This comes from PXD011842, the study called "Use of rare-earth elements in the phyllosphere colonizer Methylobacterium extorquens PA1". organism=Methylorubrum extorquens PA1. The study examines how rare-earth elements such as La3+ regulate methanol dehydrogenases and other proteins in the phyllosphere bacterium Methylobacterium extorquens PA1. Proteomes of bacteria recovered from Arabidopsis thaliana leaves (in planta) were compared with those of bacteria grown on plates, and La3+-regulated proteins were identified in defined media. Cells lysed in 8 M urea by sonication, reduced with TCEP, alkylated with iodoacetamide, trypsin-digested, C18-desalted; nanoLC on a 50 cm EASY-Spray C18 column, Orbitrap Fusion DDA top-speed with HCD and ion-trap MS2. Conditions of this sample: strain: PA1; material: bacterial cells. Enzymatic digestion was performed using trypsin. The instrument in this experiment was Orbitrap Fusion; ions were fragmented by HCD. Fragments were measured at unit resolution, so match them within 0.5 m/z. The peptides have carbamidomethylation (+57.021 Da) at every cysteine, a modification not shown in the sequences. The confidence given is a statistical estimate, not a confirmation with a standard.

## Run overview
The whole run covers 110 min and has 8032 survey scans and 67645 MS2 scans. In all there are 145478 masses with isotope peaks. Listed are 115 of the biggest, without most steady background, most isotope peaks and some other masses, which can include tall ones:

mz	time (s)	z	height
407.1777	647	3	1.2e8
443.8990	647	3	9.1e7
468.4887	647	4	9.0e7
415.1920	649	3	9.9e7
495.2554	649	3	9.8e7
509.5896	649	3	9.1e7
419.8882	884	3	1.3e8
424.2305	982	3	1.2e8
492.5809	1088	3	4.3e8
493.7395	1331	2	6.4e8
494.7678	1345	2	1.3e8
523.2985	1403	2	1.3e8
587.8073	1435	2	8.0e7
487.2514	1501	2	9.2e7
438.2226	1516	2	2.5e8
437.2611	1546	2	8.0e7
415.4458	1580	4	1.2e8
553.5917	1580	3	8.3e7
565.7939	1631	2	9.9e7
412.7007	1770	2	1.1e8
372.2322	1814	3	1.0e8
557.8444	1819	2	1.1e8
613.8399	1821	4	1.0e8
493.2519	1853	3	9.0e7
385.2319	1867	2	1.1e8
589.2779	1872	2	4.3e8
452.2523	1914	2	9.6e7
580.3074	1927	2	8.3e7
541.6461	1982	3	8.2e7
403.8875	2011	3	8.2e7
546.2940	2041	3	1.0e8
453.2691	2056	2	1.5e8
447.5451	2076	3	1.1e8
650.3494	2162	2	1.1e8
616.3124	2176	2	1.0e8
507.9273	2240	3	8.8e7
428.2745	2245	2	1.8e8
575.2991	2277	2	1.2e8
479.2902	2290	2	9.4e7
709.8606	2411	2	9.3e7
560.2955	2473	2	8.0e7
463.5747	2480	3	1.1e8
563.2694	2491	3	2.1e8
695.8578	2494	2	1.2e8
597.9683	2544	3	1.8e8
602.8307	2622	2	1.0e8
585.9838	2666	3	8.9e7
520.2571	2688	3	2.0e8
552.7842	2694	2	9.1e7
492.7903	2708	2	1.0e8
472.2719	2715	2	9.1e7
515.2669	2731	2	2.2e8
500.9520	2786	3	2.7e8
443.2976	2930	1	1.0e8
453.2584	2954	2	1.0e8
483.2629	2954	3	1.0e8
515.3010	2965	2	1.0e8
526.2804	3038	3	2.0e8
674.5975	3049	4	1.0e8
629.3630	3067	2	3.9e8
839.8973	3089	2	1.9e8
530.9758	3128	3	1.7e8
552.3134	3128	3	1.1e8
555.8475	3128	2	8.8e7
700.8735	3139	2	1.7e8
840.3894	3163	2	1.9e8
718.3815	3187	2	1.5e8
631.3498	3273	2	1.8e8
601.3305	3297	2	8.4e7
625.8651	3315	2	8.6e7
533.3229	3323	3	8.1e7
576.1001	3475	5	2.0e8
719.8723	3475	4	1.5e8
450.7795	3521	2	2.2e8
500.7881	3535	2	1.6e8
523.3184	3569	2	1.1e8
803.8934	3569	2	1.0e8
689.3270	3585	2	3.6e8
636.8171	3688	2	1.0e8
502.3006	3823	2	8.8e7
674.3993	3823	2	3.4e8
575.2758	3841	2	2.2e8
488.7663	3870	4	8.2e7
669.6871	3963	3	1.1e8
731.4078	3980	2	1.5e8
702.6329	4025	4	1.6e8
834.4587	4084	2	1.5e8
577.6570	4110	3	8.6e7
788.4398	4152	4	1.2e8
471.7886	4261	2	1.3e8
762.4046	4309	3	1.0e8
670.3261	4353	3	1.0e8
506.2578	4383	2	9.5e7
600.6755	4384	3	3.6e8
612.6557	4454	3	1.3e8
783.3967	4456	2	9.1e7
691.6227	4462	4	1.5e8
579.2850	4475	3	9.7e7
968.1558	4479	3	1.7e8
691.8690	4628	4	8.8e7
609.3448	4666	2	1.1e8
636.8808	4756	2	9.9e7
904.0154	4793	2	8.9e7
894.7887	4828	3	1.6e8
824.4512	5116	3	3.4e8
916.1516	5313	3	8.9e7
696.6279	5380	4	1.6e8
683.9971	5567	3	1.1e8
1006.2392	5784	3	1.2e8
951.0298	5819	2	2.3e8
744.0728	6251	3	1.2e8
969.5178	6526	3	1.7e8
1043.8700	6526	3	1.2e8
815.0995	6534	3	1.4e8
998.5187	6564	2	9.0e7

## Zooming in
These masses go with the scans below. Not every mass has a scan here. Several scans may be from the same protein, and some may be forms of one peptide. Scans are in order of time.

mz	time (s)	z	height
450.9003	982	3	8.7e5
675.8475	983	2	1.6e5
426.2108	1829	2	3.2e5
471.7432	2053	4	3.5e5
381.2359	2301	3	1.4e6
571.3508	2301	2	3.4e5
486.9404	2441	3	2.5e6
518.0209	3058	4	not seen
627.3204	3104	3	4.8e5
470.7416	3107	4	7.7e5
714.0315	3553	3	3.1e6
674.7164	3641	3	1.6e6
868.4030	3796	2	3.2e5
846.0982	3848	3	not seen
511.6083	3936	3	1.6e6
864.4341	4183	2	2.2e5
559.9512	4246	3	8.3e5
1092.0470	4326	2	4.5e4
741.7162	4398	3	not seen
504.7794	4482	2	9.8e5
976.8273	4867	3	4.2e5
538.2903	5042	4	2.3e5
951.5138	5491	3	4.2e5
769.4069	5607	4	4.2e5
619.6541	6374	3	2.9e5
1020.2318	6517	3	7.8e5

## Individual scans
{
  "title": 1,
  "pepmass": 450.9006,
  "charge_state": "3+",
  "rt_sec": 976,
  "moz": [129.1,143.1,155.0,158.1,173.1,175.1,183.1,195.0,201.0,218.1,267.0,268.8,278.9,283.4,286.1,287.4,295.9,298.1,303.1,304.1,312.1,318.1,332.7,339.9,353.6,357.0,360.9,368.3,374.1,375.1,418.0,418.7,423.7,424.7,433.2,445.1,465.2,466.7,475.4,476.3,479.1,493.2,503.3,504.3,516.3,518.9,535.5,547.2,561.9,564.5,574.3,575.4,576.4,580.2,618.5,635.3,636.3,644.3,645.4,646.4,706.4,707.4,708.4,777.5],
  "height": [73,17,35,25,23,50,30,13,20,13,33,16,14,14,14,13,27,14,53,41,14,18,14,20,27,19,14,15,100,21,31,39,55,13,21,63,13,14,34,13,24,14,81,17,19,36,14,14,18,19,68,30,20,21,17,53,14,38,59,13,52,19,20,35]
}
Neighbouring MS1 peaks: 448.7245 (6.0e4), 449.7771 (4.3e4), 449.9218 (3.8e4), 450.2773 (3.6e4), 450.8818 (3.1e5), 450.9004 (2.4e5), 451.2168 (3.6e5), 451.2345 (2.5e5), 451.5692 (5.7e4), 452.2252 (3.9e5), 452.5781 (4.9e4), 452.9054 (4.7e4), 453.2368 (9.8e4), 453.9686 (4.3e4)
Ions assigned: 175.1: y1 +R, 303.1: y3 +GA, 374.1: y4 +A, 503.3: y5 +E, 574.3: y6 +A, 645.4: y7 +A, 493.2: b5, 635.3: b7 +AA, 318.1: b7²⁺, 706.4: b8 +A, 777.5: b9 +A, 158.1: a2 or y1-NH3, 445.1: p-H2O³⁺, 375.1: y4 13C, 504.3: y5 13C, 575.4: y6 13C, 636.3: b7 13C, 646.4: y7 13C, 707.4: b8 13C
Candidate sequences:
1. QGHAVAAAAAEAGAR (prob. 0.99)
Source protein: Coenzyme A biosynthesis bifunctional protein CoaBC (coaBC, B7L2M7, Methylorubrum extorquens)

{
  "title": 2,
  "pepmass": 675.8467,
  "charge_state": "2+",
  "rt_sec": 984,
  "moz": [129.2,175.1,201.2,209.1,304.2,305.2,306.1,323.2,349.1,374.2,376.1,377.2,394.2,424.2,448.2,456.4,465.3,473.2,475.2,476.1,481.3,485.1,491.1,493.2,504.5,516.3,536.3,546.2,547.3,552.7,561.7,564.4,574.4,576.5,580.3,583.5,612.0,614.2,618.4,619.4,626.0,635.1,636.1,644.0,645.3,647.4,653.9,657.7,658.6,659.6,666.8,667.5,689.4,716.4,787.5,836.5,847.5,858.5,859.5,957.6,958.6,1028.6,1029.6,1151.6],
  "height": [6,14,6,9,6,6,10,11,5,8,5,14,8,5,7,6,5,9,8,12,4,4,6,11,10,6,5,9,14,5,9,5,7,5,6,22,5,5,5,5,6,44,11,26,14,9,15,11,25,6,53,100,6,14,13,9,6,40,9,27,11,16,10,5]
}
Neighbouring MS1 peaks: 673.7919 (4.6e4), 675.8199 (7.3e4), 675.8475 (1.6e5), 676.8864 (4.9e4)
Same neutral mass as scan 1, at another charge and at about the same time. Recurring here: that scan's b5, b7, y1, y4, y6 and y7.
Ions assigned: 175.1: y1 +R, 374.2: y4 +AGA, 574.4: y6 +AE, 645.3: y7 +A, 716.4: y8 +A, 787.5: y9 +A, 858.5: y10 +A, 957.6: y11 +V, 1028.6: y12 +A, 583.5: y13²⁺ +H, 612.0: y14²⁺ +G, 323.2: b3 +QGH, 493.2: b5 +AV, 564.4: b6 +A, 635.1: b7 +A, 306.1: b3-NH3, 376.1: b4-H2O, 377.2: b4-NH3, 475.2: b5-H2O, 476.1: b5-NH3, 546.2: b6-H2O, 547.3: b6-NH3, 618.4: b7-NH3, 689.4: b8-NH3, 465.3: a5, 536.3: a6, 666.8: p-H2O²⁺, 636.1: b7 13C, 859.5: y10 13C, 958.6: y11 13C, 1029.6: y12 13C
Candidate sequences:
1. QGHAVAAAAAEAGAR (prob. 0.99)
Source protein: Coenzyme A biosynthesis bifunctional protein CoaBC (coaBC, B7L2M7, Methylorubrum extorquens)

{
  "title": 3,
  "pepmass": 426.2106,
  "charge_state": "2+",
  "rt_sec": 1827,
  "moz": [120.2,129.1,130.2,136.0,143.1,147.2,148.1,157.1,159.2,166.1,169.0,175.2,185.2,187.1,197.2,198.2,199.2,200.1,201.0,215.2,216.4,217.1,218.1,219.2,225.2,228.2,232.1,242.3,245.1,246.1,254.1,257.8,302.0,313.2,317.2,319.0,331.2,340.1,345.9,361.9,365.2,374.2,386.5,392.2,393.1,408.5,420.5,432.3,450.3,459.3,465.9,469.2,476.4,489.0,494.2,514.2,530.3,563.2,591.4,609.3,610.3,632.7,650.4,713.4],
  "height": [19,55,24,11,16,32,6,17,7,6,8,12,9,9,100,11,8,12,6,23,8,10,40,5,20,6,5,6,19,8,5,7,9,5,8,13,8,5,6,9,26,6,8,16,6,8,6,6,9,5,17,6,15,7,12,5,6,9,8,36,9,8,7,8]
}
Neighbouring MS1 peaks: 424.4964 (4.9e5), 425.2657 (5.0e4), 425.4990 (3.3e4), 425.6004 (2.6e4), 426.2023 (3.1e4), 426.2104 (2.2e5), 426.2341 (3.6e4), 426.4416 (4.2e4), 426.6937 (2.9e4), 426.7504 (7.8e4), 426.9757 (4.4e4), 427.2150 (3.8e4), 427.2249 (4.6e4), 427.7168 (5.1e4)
Ions assigned: 147.2: y1 +K, 218.1: y2 +A, 365.2: y3 +F, 494.2: y4 +E, 609.3: y5 +D, 361.9: y6²⁺ +I, 129.1: y1-H2O, 200.1: y2-H2O, 225.2: b2-H2O, 340.1: b3-H2O, 469.2: b4-H2O, 215.2: a2, 459.3: a4, 120.2: imm. F, 610.3: y5 13C
Candidate sequences:
1. EIDEFAK (prob. 0.99)
Source protein: Circularly permuted type 2 ATP-grasp protein (BK022_10335, A0A1S1P613, Methylorubrum extorquens)

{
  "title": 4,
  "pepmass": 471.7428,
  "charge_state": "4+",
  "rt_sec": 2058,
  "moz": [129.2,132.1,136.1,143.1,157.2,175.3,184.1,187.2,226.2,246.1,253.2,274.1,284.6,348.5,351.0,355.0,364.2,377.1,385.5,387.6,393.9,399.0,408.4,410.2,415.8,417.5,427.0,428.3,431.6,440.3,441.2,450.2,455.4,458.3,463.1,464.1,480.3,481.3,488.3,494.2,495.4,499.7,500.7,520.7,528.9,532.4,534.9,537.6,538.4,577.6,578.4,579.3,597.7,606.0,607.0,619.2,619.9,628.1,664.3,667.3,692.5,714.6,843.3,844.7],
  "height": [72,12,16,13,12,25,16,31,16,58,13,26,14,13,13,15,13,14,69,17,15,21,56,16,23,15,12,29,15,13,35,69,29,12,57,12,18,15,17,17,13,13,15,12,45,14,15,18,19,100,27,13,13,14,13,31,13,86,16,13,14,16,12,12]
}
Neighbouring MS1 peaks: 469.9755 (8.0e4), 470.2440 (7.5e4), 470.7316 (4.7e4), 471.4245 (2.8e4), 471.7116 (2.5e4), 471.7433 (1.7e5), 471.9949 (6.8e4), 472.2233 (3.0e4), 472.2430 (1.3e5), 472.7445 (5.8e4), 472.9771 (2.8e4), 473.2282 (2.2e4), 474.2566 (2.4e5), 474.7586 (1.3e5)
Ions assigned: 175.3: y1 +R, 480.3: y7²⁺, 528.9: y8²⁺ +P, 577.6: y9²⁺ +P, 385.5: y9³⁺, 628.1: y10²⁺ +T, 274.1: b2 +SW, 463.1: b8²⁺, 246.1: a2
Candidate sequences:
1. SWLDKTPPEHFNTRR (prob. 0.90)
Source protein: Circularly permuted type 2 ATP-grasp protein (BK022_10335, A0A1S1P613, Methylorubrum extorquens)

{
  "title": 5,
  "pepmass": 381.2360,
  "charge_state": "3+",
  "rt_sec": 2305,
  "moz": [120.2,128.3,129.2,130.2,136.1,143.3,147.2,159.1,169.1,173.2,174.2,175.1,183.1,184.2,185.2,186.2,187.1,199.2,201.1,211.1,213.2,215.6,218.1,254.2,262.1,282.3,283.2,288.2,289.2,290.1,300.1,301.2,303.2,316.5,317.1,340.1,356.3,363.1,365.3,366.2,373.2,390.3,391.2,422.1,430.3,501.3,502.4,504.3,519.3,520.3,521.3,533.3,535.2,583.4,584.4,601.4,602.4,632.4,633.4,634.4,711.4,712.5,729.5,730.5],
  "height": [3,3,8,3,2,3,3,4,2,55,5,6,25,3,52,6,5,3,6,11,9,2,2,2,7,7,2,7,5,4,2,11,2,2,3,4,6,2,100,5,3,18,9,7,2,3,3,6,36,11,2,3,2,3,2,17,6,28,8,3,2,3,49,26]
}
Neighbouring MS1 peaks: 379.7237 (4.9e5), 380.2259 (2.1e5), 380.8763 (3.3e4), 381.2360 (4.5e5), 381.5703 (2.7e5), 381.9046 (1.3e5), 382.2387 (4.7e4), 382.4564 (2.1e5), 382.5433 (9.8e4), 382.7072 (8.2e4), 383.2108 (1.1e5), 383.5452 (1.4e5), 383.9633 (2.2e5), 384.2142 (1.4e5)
Ions assigned: 303.2: y2 +RK, 390.3: y3 +S, 519.3: y4 +E, 632.4: y5 +L, 729.5: y6 +P, 365.3: y6²⁺, 213.2: b2 +LV, 185.2: a2, 520.3: y4 13C, 633.4: y5 13C, 730.5: y6 13C
Candidate sequences:
1. LVSIPLESRK (prob. 0.99)
Source protein: N-acetyl-gamma-glutamyl-phosphate reductase (argC, A0A1S1P5A1, Methylorubrum extorquens)

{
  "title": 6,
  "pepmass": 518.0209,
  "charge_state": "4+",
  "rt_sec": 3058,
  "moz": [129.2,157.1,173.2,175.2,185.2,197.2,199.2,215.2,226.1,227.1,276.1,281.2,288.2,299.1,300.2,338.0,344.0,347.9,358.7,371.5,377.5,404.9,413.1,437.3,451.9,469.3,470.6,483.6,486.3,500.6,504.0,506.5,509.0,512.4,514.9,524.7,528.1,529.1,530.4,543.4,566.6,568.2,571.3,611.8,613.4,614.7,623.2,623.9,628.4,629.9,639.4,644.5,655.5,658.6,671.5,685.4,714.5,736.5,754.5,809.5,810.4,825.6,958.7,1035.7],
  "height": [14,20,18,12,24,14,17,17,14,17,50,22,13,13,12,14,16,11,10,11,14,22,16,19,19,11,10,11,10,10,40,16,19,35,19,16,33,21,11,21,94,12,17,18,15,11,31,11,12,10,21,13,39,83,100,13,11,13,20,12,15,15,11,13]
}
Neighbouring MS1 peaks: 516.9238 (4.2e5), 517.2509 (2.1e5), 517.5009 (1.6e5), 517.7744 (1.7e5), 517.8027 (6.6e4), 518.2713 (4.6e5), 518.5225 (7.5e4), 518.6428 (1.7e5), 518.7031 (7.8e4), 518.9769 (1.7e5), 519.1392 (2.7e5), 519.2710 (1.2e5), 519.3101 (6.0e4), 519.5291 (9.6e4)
Ions assigned: 175.2: y1 +R, 288.2: y2 +L, 530.4: y4 +LE, 451.9: y7²⁺ +TDR, 566.6: y9²⁺ +ND, 623.2: y10²⁺ +L, 658.6: y11²⁺ +A, 514.9: y13³⁺ +PE, 528.1: b4, 754.5: b6 +PE, 825.6: b7 +A, 157.1: y1-H2O
Candidate sequences:
1. ERLEPEALNDTDRLELR (prob. 0.99)
Source protein: N-acetyl-gamma-glutamyl-phosphate reductase (argC, A0A1S1P5A1, Methylorubrum extorquens)

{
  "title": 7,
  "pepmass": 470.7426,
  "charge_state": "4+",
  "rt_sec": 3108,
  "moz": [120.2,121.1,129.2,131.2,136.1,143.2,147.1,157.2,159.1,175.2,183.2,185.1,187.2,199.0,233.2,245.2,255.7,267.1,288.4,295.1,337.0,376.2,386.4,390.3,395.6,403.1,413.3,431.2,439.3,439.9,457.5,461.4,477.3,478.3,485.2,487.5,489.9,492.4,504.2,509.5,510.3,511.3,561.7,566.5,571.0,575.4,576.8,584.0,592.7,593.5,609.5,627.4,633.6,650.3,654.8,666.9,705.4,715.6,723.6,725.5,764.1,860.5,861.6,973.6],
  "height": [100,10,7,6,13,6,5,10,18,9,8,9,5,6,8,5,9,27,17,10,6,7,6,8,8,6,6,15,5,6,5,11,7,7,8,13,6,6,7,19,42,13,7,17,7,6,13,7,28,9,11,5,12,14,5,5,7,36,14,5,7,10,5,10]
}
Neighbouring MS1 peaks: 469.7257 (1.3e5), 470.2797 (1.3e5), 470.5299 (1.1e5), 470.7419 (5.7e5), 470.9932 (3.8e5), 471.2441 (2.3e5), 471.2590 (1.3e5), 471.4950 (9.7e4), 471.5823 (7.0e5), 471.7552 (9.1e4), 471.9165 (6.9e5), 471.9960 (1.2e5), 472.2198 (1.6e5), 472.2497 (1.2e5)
Ions assigned: 175.2: y1 +R, 413.3: y3 +TH, 510.3: y4 +P, 255.7: y4²⁺, 609.5: y5 +V, 723.6: y6 +N, 860.5: y7 +H, 973.6: y8 +L, 487.5: y8²⁺, 592.7: y10²⁺ +PI, 395.6: y10³⁺, 650.3: y11²⁺ +D, 157.2: y1-H2O, 492.4: y4-H2O, 627.4: b11-H2O²⁺, 267.1: a2, 120.2: imm. F, 511.3: y4 13C, 861.6: y7 13C
Candidate sequences:
1. FFTGEDPILHNVPTHR (prob. 0.99)
Source protein: Circularly permuted type 2 ATP-grasp protein (BK022_10335, A0A1S1P613, Methylorubrum extorquens)

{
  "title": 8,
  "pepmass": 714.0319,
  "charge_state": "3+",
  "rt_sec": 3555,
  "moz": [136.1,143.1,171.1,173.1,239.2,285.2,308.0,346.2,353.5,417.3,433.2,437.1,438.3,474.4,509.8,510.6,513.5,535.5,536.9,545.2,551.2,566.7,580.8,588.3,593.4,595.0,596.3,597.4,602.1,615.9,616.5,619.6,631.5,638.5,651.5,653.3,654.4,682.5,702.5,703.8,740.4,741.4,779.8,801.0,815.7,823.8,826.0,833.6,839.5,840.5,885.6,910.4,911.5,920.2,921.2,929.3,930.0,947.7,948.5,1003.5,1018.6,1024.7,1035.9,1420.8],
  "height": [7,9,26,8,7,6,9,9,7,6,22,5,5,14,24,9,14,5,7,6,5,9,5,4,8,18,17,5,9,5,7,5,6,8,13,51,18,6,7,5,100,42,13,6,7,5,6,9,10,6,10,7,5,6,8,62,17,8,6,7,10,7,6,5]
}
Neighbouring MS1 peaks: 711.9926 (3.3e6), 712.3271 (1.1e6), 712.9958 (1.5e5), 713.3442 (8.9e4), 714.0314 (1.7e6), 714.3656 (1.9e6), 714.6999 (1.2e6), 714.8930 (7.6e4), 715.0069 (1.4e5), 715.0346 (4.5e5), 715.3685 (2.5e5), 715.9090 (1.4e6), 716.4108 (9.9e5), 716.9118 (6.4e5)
Ions assigned: 346.2: y4, 433.2: y5 +S, 596.3: y6 +Y, 653.3: y7 +G, 740.4: y8 +S, 839.5: y9 +V, 910.4: y10 +A, 1420.8: y15, 779.8: y16²⁺ +H, 929.3: y19²⁺ +PSD, 171.1: b2 +GL, 1003.5: b10, 615.9: b12²⁺ +IN, 651.5: b13²⁺ +A, 143.1: a2, 136.1: imm. Y, 597.4: y6 13C, 654.4: y7 13C, 741.4: y8 13C, 840.5: y9 13C
Candidate sequences:
1. GLIPSDHPVSINAVSGYSGGGR (prob. 0.99)
Source protein: N-acetyl-gamma-glutamyl-phosphate reductase (argC, A0A1S1P5A1, Methylorubrum extorquens)

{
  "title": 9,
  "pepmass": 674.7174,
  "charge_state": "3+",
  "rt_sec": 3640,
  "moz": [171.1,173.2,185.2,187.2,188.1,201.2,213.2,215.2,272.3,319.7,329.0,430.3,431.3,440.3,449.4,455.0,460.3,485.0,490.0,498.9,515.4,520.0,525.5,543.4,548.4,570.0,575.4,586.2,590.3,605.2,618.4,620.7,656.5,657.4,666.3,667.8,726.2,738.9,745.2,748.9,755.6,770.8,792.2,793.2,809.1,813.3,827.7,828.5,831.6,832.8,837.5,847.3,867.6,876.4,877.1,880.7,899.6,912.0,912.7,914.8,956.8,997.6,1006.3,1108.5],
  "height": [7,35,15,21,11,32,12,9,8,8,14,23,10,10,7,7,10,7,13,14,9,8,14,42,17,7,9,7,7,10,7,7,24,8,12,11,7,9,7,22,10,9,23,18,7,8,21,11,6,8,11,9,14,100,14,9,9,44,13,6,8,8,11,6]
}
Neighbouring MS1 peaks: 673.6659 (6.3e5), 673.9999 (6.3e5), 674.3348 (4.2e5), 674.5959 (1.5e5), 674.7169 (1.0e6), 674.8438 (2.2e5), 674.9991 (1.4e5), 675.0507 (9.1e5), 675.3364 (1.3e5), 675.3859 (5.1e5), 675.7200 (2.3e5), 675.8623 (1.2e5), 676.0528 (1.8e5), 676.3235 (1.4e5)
Ions assigned: 430.3: y4, 543.4: y5 +L, 656.5: y6 +L, 755.6: y7 +V, 748.9: y14²⁺, 792.2: y15²⁺ +S, 827.7: y16²⁺ +A, 876.4: y17²⁺ +P, 912.0: y18²⁺ +A, 201.2: b2 +SL, 440.3: b5 +APA, 215.2: y2-NH3, 837.5: b9-H2O, 173.2: a2, 272.3: y5²⁺ or b3, 329.0: y6²⁺ or y3, 657.4: y6 13C
Candidate sequences:
1. SLAPASATRDPTVVLLTPGR (prob. 0.99)
Source protein: Circularly permuted type 2 ATP-grasp protein (BK022_10335, A0A1S1P613, Methylorubrum extorquens)

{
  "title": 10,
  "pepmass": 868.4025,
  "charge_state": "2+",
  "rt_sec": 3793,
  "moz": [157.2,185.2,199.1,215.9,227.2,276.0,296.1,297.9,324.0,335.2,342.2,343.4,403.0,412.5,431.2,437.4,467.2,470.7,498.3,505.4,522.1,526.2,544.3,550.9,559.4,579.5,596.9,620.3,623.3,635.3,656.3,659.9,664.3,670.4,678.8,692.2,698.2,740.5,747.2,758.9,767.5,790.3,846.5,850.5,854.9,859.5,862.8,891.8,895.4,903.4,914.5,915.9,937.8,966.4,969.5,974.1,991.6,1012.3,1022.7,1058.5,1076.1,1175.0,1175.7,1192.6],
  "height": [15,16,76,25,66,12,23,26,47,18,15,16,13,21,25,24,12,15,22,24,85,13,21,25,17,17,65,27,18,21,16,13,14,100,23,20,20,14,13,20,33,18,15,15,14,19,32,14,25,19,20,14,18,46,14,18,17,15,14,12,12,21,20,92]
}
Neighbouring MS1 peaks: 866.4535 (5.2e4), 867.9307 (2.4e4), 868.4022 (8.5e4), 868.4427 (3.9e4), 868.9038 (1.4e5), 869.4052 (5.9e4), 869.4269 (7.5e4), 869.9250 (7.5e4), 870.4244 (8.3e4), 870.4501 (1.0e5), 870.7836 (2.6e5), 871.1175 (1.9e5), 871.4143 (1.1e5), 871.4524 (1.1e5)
Ions assigned: 335.2: y2 +CR, 505.4: y4 +AV, 620.3: y5 +D, 767.5: y6 +F, 895.4: y7 +Q, 966.4: y8 +A, 1192.6: y10 +PE, 596.9: y10²⁺, 227.2: b2 +IL, 342.2: b3 +D, 544.3: b5 +SD, 969.5: b9, 623.3: b6-H2O, 199.1: a2, 859.5: p-H2O²⁺
Candidate sequences:
1. ILDSDPEAQFDAVCR (prob. 0.99)
Source protein: histidine kinase (KEC54_10120, A0AAX3WP81, Methylorubrum extorquens)

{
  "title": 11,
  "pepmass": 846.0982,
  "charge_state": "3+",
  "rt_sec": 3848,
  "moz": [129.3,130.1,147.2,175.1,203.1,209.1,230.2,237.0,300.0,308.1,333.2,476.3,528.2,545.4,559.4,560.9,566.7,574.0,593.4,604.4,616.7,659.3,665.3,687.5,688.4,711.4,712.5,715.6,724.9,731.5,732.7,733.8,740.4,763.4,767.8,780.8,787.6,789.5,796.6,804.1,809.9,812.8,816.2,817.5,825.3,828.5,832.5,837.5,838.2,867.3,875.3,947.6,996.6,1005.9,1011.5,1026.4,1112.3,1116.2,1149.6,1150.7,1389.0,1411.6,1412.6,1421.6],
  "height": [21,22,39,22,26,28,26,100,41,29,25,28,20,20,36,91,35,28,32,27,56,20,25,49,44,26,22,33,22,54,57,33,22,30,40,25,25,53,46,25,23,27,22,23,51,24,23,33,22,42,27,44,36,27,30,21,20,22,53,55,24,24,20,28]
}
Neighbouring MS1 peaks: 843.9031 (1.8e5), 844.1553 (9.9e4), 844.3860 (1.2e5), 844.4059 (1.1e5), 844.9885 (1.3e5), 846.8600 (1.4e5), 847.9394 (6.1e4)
Ions assigned: none
Candidate sequences: no peptide assigned

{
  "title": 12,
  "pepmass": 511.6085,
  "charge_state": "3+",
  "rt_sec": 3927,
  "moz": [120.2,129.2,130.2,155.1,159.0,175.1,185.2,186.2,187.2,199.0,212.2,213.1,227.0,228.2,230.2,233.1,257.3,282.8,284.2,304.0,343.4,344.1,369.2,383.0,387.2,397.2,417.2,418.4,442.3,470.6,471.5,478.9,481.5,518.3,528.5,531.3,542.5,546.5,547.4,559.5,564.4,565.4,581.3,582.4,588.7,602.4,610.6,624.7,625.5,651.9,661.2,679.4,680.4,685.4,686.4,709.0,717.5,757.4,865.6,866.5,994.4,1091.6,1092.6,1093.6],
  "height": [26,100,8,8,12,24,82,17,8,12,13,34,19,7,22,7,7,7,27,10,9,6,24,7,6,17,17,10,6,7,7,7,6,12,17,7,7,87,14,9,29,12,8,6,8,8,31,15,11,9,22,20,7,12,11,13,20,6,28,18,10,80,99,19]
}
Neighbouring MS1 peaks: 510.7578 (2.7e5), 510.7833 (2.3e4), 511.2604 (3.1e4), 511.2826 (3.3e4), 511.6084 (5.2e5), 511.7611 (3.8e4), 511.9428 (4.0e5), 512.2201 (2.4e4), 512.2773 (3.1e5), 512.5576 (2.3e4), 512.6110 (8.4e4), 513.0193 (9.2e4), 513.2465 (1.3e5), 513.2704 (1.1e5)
Ions assigned: 175.1: y1 +R, 304.0: y2 +E, 417.2: y3 +L, 564.4: y4 +F, 282.8: y4²⁺, 679.4: y5 +D, 865.6: y6 +W, 994.4: y7 +E, 1091.6: y8 +P, 546.5: y8²⁺, 610.6: y9²⁺ +K, 717.5: y11²⁺ +LT, 478.9: y11³⁺, 213.1: b2 +VL, 442.3: b4 +TK, 651.9: y10-H2O²⁺, 185.2: a2, 661.2: y10²⁺ or y5-H2O, 120.2: imm. F, 159.0: imm. W, 565.4: y4 13C, 680.4: y5 13C, 866.5: y6 13C
Candidate sequences:
1. VLTKPEWDFLER (prob. 0.99)
Source protein: Circularly permuted type 2 ATP-grasp protein (BK022_10335, A0A1S1P613, Methylorubrum extorquens)

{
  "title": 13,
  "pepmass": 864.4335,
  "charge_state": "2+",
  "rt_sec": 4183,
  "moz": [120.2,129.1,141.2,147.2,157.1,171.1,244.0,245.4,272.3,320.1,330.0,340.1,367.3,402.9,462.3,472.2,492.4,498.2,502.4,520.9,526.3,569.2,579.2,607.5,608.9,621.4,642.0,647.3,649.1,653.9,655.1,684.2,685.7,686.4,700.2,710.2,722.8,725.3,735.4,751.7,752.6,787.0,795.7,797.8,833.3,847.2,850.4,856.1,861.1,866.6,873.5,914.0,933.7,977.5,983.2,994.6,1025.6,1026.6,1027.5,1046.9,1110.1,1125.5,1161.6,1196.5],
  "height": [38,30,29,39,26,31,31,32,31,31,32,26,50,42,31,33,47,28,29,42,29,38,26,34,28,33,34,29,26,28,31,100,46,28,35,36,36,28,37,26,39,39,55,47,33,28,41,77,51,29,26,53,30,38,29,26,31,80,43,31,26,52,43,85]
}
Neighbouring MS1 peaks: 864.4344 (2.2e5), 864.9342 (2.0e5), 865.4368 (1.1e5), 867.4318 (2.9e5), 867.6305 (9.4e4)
Ions assigned: 492.4: y4, 621.4: y5 +E, 735.4: y6 +N, 1026.6: y9 +YGA, 1125.5: y10 +V, 1196.5: y11 +A, 722.8: y13²⁺ +TF, 171.1: b2 +IG, 157.1: y1-H2O, 367.3: b4-H2O, 120.2: imm. F, 1027.5: y9 13C
Candidate sequences:
1. IGITFAVYGANESTER (prob. 0.95)
Source protein: Circularly permuted type 2 ATP-grasp protein (BK022_10335, A0A1S1P613, Methylorubrum extorquens)

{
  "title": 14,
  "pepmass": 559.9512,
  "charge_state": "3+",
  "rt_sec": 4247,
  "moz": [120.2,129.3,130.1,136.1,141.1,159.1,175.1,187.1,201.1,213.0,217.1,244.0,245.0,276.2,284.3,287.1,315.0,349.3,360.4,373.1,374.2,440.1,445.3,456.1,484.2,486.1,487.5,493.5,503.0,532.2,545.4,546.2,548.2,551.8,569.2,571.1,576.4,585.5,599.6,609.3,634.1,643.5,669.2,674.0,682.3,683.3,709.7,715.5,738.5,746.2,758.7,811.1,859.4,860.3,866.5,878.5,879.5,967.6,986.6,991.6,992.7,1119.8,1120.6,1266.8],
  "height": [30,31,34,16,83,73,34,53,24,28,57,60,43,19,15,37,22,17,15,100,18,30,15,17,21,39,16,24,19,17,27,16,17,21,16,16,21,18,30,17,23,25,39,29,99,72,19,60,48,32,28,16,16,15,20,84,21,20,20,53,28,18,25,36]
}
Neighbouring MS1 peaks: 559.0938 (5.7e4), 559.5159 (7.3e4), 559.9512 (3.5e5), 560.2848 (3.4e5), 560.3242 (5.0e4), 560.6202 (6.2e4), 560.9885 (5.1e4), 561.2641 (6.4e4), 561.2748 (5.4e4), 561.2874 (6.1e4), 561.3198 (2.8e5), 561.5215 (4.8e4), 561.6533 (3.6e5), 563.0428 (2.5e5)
Ions assigned: 284.3: y2 +HK, 545.4: y5 +GFG, 715.5: y7 +GL, 878.5: y8 +Y, 440.1: y8²⁺, 991.6: y9 +L, 1119.8: y10 +Q, 1266.8: y11 +F, 634.1: y11²⁺, 682.3: y12²⁺ +P, 811.1: y15²⁺ +EGA, 187.1: b2 +GE, 669.2: b13²⁺, 129.3: y1-H2O, 159.1: a2, 120.2: imm. F, 136.1: imm. Y, 879.5: y8 13C, 992.7: y9 13C
Candidate sequences:
1. GEGAPFQLYGLGFGHK (prob. 0.99)
Source protein: N-acetyl-gamma-glutamyl-phosphate reductase (argC, A0A1S1P5A1, Methylorubrum extorquens)

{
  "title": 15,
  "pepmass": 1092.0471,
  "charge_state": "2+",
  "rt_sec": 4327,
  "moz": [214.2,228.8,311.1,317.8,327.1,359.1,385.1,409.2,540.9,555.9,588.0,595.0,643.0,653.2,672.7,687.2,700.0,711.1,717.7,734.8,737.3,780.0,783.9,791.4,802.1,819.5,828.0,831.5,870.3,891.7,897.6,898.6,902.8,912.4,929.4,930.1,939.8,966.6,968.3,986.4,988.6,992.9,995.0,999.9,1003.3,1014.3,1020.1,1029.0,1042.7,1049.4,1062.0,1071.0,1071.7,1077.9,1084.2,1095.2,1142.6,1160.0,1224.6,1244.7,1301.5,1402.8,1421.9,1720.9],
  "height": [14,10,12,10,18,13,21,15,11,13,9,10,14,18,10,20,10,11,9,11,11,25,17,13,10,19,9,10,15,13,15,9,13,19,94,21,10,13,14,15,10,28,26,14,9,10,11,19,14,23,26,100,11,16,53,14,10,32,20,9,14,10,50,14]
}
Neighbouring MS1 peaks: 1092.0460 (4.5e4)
Ions assigned: none
Candidate sequences: no reliable match

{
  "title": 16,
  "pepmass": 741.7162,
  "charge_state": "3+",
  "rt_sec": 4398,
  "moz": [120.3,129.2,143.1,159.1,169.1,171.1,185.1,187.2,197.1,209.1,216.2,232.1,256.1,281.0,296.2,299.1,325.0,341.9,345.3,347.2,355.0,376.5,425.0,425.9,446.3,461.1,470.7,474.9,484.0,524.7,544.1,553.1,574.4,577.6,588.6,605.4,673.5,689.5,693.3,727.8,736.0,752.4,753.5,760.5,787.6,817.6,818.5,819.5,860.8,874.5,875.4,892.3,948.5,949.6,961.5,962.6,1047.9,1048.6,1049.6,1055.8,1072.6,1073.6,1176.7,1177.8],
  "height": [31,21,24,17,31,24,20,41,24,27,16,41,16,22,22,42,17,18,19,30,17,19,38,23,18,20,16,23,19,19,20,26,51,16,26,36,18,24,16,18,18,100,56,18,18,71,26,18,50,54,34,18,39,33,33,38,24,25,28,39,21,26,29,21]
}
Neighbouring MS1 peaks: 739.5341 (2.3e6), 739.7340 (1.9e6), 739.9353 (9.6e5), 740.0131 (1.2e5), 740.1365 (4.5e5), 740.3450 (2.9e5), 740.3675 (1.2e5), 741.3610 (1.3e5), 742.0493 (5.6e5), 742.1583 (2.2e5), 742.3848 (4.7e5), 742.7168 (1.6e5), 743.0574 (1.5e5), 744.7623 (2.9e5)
Ions assigned: 232.1: y2 +GR, 347.2: y3 +D, 446.3: y4 +V, 574.4: y5 +Q, 673.5: y6 +V, 760.5: y7 +S, 817.6: y8 +G, 874.5: y9 +G, 961.5: y10 +S, 1048.6: y11 +S, 1176.7: y13 +GA, 209.1: b2 +HA, 605.4: b5 +PWL, 752.4: b6 +F, 948.5: b8 +PV, 474.9: b8²⁺, 553.1: b10²⁺ +VG, 588.6: b11²⁺ +A, 524.7: y11²⁺ or b9²⁺, 736.0: p-H2O³⁺, 120.3: imm. F, 159.1: imm. W, 753.5: b6 13C, 818.5: y8 13C, 875.4: y9 13C, 1177.8: y13 13C
Candidate sequences:
1. HAPWLFPVVGASSGGSVQVDGR (prob. 0.99)
Source protein: Aldose epimerase (BK022_02840, A0A1S1P995, Methylorubrum extorquens)

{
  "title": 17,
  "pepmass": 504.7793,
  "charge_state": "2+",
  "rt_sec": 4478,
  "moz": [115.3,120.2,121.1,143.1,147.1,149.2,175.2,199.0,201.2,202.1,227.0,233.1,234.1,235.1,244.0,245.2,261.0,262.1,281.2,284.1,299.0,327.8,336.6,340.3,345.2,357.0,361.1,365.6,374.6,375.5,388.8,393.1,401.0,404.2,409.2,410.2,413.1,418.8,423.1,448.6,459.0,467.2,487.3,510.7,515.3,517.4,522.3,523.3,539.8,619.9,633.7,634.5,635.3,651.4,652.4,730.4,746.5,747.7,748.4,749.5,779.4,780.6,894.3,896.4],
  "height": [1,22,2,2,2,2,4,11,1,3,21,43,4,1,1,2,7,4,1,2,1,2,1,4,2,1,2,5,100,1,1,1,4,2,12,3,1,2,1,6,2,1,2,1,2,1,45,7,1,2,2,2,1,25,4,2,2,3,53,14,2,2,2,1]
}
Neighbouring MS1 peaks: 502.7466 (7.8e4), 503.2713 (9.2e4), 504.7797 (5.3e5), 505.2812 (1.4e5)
Ions assigned: 175.2: y1 +R, 409.2: y3 +FS, 522.3: y4 +L, 651.4: y5 +E, 748.4: y6 +P, 374.6: y6²⁺, 261.0: b2 +LF, 245.2: y2-NH3, 340.3: b3-H2O, 233.1: a2, 120.2: imm. F, 410.2: y3 13C, 523.3: y4 13C, 652.4: y5 13C, 749.5: y6 13C
Candidate sequences:
1. LFPELFSR (prob. 0.99)
Source protein: Circularly permuted type 2 ATP-grasp protein (BK022_10335, A0A1S1P613, Methylorubrum extorquens)

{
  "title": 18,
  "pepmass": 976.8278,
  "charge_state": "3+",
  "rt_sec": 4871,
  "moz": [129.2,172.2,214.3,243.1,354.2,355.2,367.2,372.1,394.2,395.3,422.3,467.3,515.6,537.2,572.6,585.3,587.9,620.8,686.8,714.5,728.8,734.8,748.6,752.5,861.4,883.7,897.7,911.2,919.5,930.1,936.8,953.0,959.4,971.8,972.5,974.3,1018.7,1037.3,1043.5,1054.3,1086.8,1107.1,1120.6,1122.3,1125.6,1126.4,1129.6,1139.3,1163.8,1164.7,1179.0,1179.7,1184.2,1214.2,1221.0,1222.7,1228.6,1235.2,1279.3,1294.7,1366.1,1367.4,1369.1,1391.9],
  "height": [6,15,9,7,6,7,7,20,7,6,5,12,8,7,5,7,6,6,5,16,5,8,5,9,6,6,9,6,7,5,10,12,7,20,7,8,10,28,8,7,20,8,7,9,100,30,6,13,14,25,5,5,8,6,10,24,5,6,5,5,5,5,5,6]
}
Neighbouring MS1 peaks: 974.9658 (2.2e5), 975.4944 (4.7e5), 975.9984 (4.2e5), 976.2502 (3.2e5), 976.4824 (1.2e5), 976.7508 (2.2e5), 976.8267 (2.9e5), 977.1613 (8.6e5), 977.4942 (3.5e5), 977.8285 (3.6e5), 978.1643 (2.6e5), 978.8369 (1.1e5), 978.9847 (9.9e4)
Ions assigned: 585.3: y5, 1129.6: y9, 1228.6: y10 +V, 714.5: y12²⁺ +KA, 1037.3: y19²⁺, 1086.8: y20²⁺ +V, 1122.3: y21²⁺ +A, 748.6: y21³⁺, 1179.0: y22²⁺ +N, 1222.7: y23²⁺ +S, 1279.3: y24²⁺ +L, 172.2: b2 +GN, 372.1: b4 +VT, 1107.1: b22²⁺, 1221.0: b24²⁺ +MP, 1391.9: b27²⁺ +EIV, 129.2: y1-H2O, 861.4: y7-H2O, 354.2: b4-H2O, 355.2: b4-NH3, 467.3: b5-H2O, 1163.8: b23-H2O²⁺, 1043.5: a12
Candidate sequences:
1. GNVTLSNAVGTGISDDKAVYSYMPEIVK (prob. 0.99)
Source protein: Circularly permuted type 2 ATP-grasp protein (BK022_10335, A0A1S1P613, Methylorubrum extorquens)

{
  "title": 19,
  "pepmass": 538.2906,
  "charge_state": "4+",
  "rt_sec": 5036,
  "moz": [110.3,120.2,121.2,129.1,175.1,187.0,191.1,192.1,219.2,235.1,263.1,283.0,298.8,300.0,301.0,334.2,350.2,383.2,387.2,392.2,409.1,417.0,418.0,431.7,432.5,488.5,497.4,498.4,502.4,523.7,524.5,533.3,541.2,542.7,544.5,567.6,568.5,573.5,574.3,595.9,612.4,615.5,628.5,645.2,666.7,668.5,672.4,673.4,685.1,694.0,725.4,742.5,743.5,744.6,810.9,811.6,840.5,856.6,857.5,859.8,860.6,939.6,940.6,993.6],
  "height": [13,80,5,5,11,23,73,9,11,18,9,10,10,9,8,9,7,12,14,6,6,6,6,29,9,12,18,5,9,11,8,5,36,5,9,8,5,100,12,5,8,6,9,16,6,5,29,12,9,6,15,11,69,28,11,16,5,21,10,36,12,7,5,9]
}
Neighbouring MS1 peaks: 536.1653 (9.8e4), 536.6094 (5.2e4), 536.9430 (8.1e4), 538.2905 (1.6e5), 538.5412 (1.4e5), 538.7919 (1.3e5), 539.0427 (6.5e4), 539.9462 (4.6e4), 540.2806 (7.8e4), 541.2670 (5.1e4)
Ions assigned: 175.1: y1 +R, 387.2: y3 +IV, 502.4: y4 +D, 615.5: y5 +I, 672.4: y6 +G, 743.5: y7 +A, 856.6: y8 +I, 993.6: y9 +H, 497.4: y9²⁺, 628.5: y11²⁺ +YV, 685.1: y12²⁺ +L, 742.5: y13²⁺ +D, 810.9: y14²⁺ +H, 541.2: y14³⁺, 859.8: y15²⁺ +P, 573.5: y15³⁺, 694.0: y18³⁺ +FDV, 219.2: b2 +AF, 334.2: b3 +D, 725.4: y7-H2O, 488.5: y9-H2O²⁺, 191.1: a2, 120.2: imm. F, 673.4: y6 13C, 744.6: y7 13C, 857.5: y8 13C
Candidate sequences:
1. AFDVPHDLYVHIAGIDIVR (prob. 0.99)
Source protein: Circularly permuted type 2 ATP-grasp protein (BK022_10335, A0A1S1P613, Methylorubrum extorquens)

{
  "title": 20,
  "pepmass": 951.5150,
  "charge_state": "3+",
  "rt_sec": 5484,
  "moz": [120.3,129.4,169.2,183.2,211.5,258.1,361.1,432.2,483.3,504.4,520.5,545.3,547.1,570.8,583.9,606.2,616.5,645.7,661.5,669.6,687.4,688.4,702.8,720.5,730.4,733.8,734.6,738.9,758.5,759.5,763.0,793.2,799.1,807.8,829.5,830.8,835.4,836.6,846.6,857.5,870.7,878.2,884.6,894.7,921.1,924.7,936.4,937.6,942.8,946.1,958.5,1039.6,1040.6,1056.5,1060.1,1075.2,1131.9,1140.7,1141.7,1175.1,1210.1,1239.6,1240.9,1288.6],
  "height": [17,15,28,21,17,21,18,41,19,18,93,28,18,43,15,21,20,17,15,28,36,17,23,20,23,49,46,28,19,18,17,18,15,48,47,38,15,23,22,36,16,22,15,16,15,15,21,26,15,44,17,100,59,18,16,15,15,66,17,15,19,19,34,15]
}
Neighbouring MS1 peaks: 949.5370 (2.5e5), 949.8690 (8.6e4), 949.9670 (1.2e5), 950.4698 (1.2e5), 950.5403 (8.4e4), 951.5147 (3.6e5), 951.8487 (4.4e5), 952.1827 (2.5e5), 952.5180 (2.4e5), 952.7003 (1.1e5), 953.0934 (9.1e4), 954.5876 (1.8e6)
Ions assigned: 361.1: y3 +GER, 432.2: y4 +A, 545.3: y5 +L, 616.5: y6 +A, 687.4: y7 +A, 829.5: y9 +AA, 1039.6: y11 +PL, 520.5: y11²⁺, 1140.7: y12 +T, 570.8: y12²⁺, 1239.6: y13 +V, 669.6: b13²⁺, 733.8: b14²⁺ +E, 807.8: b15²⁺ +F, 758.5: y8 or y15²⁺, 688.4: y7 13C, 1040.6: y11 13C, 1141.7: y12 13C
Candidate sequences:
1. GAQVRPLLTDSAQEFVTPLAAAALAGER (prob. 0.99)
Source protein: Coenzyme A biosynthesis bifunctional protein CoaBC (coaBC, B7L2M7, Methylorubrum extorquens)

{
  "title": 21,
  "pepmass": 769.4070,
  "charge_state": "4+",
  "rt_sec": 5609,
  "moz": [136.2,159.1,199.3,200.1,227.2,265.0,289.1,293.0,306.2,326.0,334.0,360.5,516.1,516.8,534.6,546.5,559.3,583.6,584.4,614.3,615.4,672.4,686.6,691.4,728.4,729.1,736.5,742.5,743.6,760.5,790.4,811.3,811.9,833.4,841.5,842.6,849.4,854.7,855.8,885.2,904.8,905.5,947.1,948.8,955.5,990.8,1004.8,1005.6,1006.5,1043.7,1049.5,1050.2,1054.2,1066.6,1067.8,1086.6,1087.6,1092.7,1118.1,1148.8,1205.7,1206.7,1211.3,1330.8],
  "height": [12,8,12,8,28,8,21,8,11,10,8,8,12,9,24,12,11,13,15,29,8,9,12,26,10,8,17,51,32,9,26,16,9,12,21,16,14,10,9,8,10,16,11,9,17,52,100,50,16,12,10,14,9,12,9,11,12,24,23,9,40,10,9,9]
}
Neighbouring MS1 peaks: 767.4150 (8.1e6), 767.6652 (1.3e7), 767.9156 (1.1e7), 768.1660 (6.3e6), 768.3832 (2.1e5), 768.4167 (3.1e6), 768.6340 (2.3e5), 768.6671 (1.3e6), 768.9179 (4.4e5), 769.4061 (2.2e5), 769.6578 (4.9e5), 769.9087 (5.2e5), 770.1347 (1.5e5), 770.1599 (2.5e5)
Ions assigned: 614.3: y6, 742.5: y8 +GA, 841.5: y9 +V, 948.8: y18²⁺, 1086.6: y20²⁺ +FE, 691.4: b7, 790.4: b8 +V, 833.4: b15²⁺, 1004.8: b18²⁺ +PFV, 1049.5: y11-H2O, 326.0: b3-NH3, 136.2: imm. Y, 615.4: y6 13C, 743.6: y8 13C
Candidate sequences:
1. RADGGYAVLFEEAERPFVPEVGAGGLLVR (prob. 0.90)
Source protein: Aldose epimerase (BK022_02840, A0A1S1P995, Methylorubrum extorquens)

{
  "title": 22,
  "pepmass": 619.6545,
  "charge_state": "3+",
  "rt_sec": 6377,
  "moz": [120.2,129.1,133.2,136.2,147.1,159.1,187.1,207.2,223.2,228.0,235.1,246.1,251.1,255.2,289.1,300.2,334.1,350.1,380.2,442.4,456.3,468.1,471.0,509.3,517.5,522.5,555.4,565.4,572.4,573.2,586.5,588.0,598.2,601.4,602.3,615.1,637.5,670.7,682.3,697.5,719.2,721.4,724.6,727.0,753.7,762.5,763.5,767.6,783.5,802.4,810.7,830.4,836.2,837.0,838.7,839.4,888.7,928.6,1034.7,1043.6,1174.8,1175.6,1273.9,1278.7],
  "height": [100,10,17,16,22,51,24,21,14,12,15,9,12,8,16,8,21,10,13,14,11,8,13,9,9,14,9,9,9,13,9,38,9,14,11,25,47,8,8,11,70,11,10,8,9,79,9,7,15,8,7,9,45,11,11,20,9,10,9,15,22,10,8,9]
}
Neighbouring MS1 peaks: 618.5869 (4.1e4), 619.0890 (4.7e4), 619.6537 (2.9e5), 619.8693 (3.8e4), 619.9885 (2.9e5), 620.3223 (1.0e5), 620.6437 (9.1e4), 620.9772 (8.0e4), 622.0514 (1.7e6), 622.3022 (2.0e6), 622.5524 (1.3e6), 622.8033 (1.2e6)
Ions assigned: 147.1: y1 +K, 246.1: y2 +V, 573.2: y5 +DLV, 928.6: y8 +NLK, 1043.6: y9 +D, 1174.8: y10 +M, 588.0: y10²⁺, 1273.9: y11 +V, 637.5: y11²⁺, 719.2: y12²⁺ +Y, 762.5: y13²⁺ +S, 836.2: y14²⁺ +F, 187.1: b2 +DA, 334.1: b3 +F, 129.1: y1-H2O, 555.4: y5-H2O, 159.1: a2, 522.5: y9²⁺ or b9²⁺, 120.2: imm. F, 136.2: imm. Y, 1175.6: y10 13C
Candidate sequences:
1. DAFSYVMDNLKDLVVK (prob. 0.99)
Source protein: Circularly permuted type 2 ATP-grasp protein (BK022_10335, A0A1S1P613, Methylorubrum extorquens)

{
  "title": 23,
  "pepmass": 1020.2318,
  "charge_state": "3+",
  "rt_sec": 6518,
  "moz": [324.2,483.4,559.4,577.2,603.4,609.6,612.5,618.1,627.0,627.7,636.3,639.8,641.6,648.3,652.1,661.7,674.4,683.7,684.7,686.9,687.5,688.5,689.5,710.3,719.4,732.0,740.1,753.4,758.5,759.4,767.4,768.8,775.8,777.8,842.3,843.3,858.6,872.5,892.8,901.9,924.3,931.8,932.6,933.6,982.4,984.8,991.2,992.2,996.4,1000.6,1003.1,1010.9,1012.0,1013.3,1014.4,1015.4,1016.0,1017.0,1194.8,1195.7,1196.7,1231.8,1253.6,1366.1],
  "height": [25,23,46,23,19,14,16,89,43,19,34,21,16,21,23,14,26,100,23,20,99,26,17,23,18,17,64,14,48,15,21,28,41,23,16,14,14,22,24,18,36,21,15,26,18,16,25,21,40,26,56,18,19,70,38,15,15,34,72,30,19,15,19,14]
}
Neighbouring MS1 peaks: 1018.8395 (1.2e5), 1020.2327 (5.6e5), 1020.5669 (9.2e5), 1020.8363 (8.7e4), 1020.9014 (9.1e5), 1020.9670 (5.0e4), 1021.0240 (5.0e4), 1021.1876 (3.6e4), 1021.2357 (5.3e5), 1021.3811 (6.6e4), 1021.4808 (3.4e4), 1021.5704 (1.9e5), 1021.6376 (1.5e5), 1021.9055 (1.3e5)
Ions assigned: 687.5: y6, 758.5: y7 +A, 984.8: y9 +LI, 1194.8: y11 +PI, 483.4: b10²⁺, 627.0: b13²⁺ +STV, 683.7: b14²⁺ +L, 740.1: b15²⁺ +L, 775.8: b16²⁺ +A, 648.3: b7-H2O, 924.3: b19-H2O²⁺, 753.4: a8, 688.5: y6 13C, 759.4: y7 13C, 1195.7: y11 13C
Candidate sequences:
1. MATGHAPDLASTVLLATTLPILIAPAMNVR (prob. 0.90)
Source protein: Coenzyme A biosynthesis bifunctional protein CoaBC (coaBC, B7L2M7, Methylorubrum extorquens)

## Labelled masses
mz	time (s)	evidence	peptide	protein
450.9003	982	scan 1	QGHAVAAAAAEAGAR	coaBC
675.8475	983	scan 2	QGHAVAAAAAEAGAR	coaBC
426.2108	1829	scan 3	EIDEFAK	Circularly permuted type 2 ATP-grasp protein (A0A1S1P613)
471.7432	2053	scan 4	SWLDKTPPEHFNTRR	Circularly permuted type 2 ATP-grasp protein (A0A1S1P613)
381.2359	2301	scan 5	LVSIPLESRK	argC
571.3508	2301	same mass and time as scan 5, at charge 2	LVSIPLESRK	argC
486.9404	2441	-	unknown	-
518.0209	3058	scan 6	ERLEPEALNDTDRLELR	argC
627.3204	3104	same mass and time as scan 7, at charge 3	FFTGEDPILHNVPTHR	Circularly permuted type 2 ATP-grasp protein (A0A1S1P613)
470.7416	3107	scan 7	FFTGEDPILHNVPTHR	Circularly permuted type 2 ATP-grasp protein (A0A1S1P613)
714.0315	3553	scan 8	GLIPSDHPVSINAVSGYSGGGR	argC
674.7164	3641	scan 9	SLAPASATRDPTVVLLTPGR	Circularly permuted type 2 ATP-grasp protein (A0A1S1P613)
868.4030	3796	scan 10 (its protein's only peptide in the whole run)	ILDSDPEAQFDAVCR	histidine kinase (A0AAX3WP81) (rests on one peptide)
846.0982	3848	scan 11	unknown	-
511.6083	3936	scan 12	VLTKPEWDFLER	Circularly permuted type 2 ATP-grasp protein (A0A1S1P613)
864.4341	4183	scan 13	IGITFAVYGANESTER	Circularly permuted type 2 ATP-grasp protein (A0A1S1P613)
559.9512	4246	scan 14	GEGAPFQLYGLGFGHK	argC
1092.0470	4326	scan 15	unknown	-
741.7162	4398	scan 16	HAPWLFPVVGASSGGSVQVDGR	Aldose epimerase (A0A1S1P995)
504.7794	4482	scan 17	LFPELFSR	Circularly permuted type 2 ATP-grasp protein (A0A1S1P613)
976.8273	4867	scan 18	GNVTLSNAVGTGISDDKAVYSYMPEIVK	Circularly permuted type 2 ATP-grasp protein (A0A1S1P613)
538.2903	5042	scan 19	AFDVPHDLYVHIAGIDIVR	Circularly permuted type 2 ATP-grasp protein (A0A1S1P613)
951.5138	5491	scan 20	GAQVRPLLTDSAQEFVTPLAAAALAGER	coaBC
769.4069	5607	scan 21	RADGGYAVLFEEAERPFVPEVGAGGLLVR	Aldose epimerase (A0A1S1P995)
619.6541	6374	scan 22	DAFSYVMDNLKDLVVK	Circularly permuted type 2 ATP-grasp protein (A0A1S1P613)
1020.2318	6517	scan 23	MATGHAPDLASTVLLATTLPILIAPAMNVR	coaBC

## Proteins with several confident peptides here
- Scans 1, 2, 20 and 23: 3 peptides of Coenzyme A biosynthesis bifunctional protein CoaBC (coaBC, B7L2M7, Methylorubrum extorquens). These scans cover residues 38-65, 104-133 and 238-252 of its 430 residues.
- Scans 3, 4, 7, 9, 12, 13, 17, 18, 19 and 22: 10 peptides of Circularly permuted type 2 ATP-grasp protein (BK022_10335, A0A1S1P613, Methylorubrum extorquens). These scans cover residues 31-45, 55-70, 80-91, 136-154, 186-193, 212-231, 309-352, 357-372 and 392-398 of its 479 residues.
- Scans 5, 6, 8 and 14: 4 peptides of N-acetyl-gamma-glutamyl-phosphate reductase (argC, A0A1S1P5A1, Methylorubrum extorquens). These scans cover residues 35-44, 140-161, 170-185 and 260-276 of its 314 residues.
- Scans 16 and 21: 2 peptides of Aldose epimerase (BK022_02840, A0A1S1P995, Methylorubrum extorquens). These scans cover residues 46-67 and 157-185 of its 292 residues.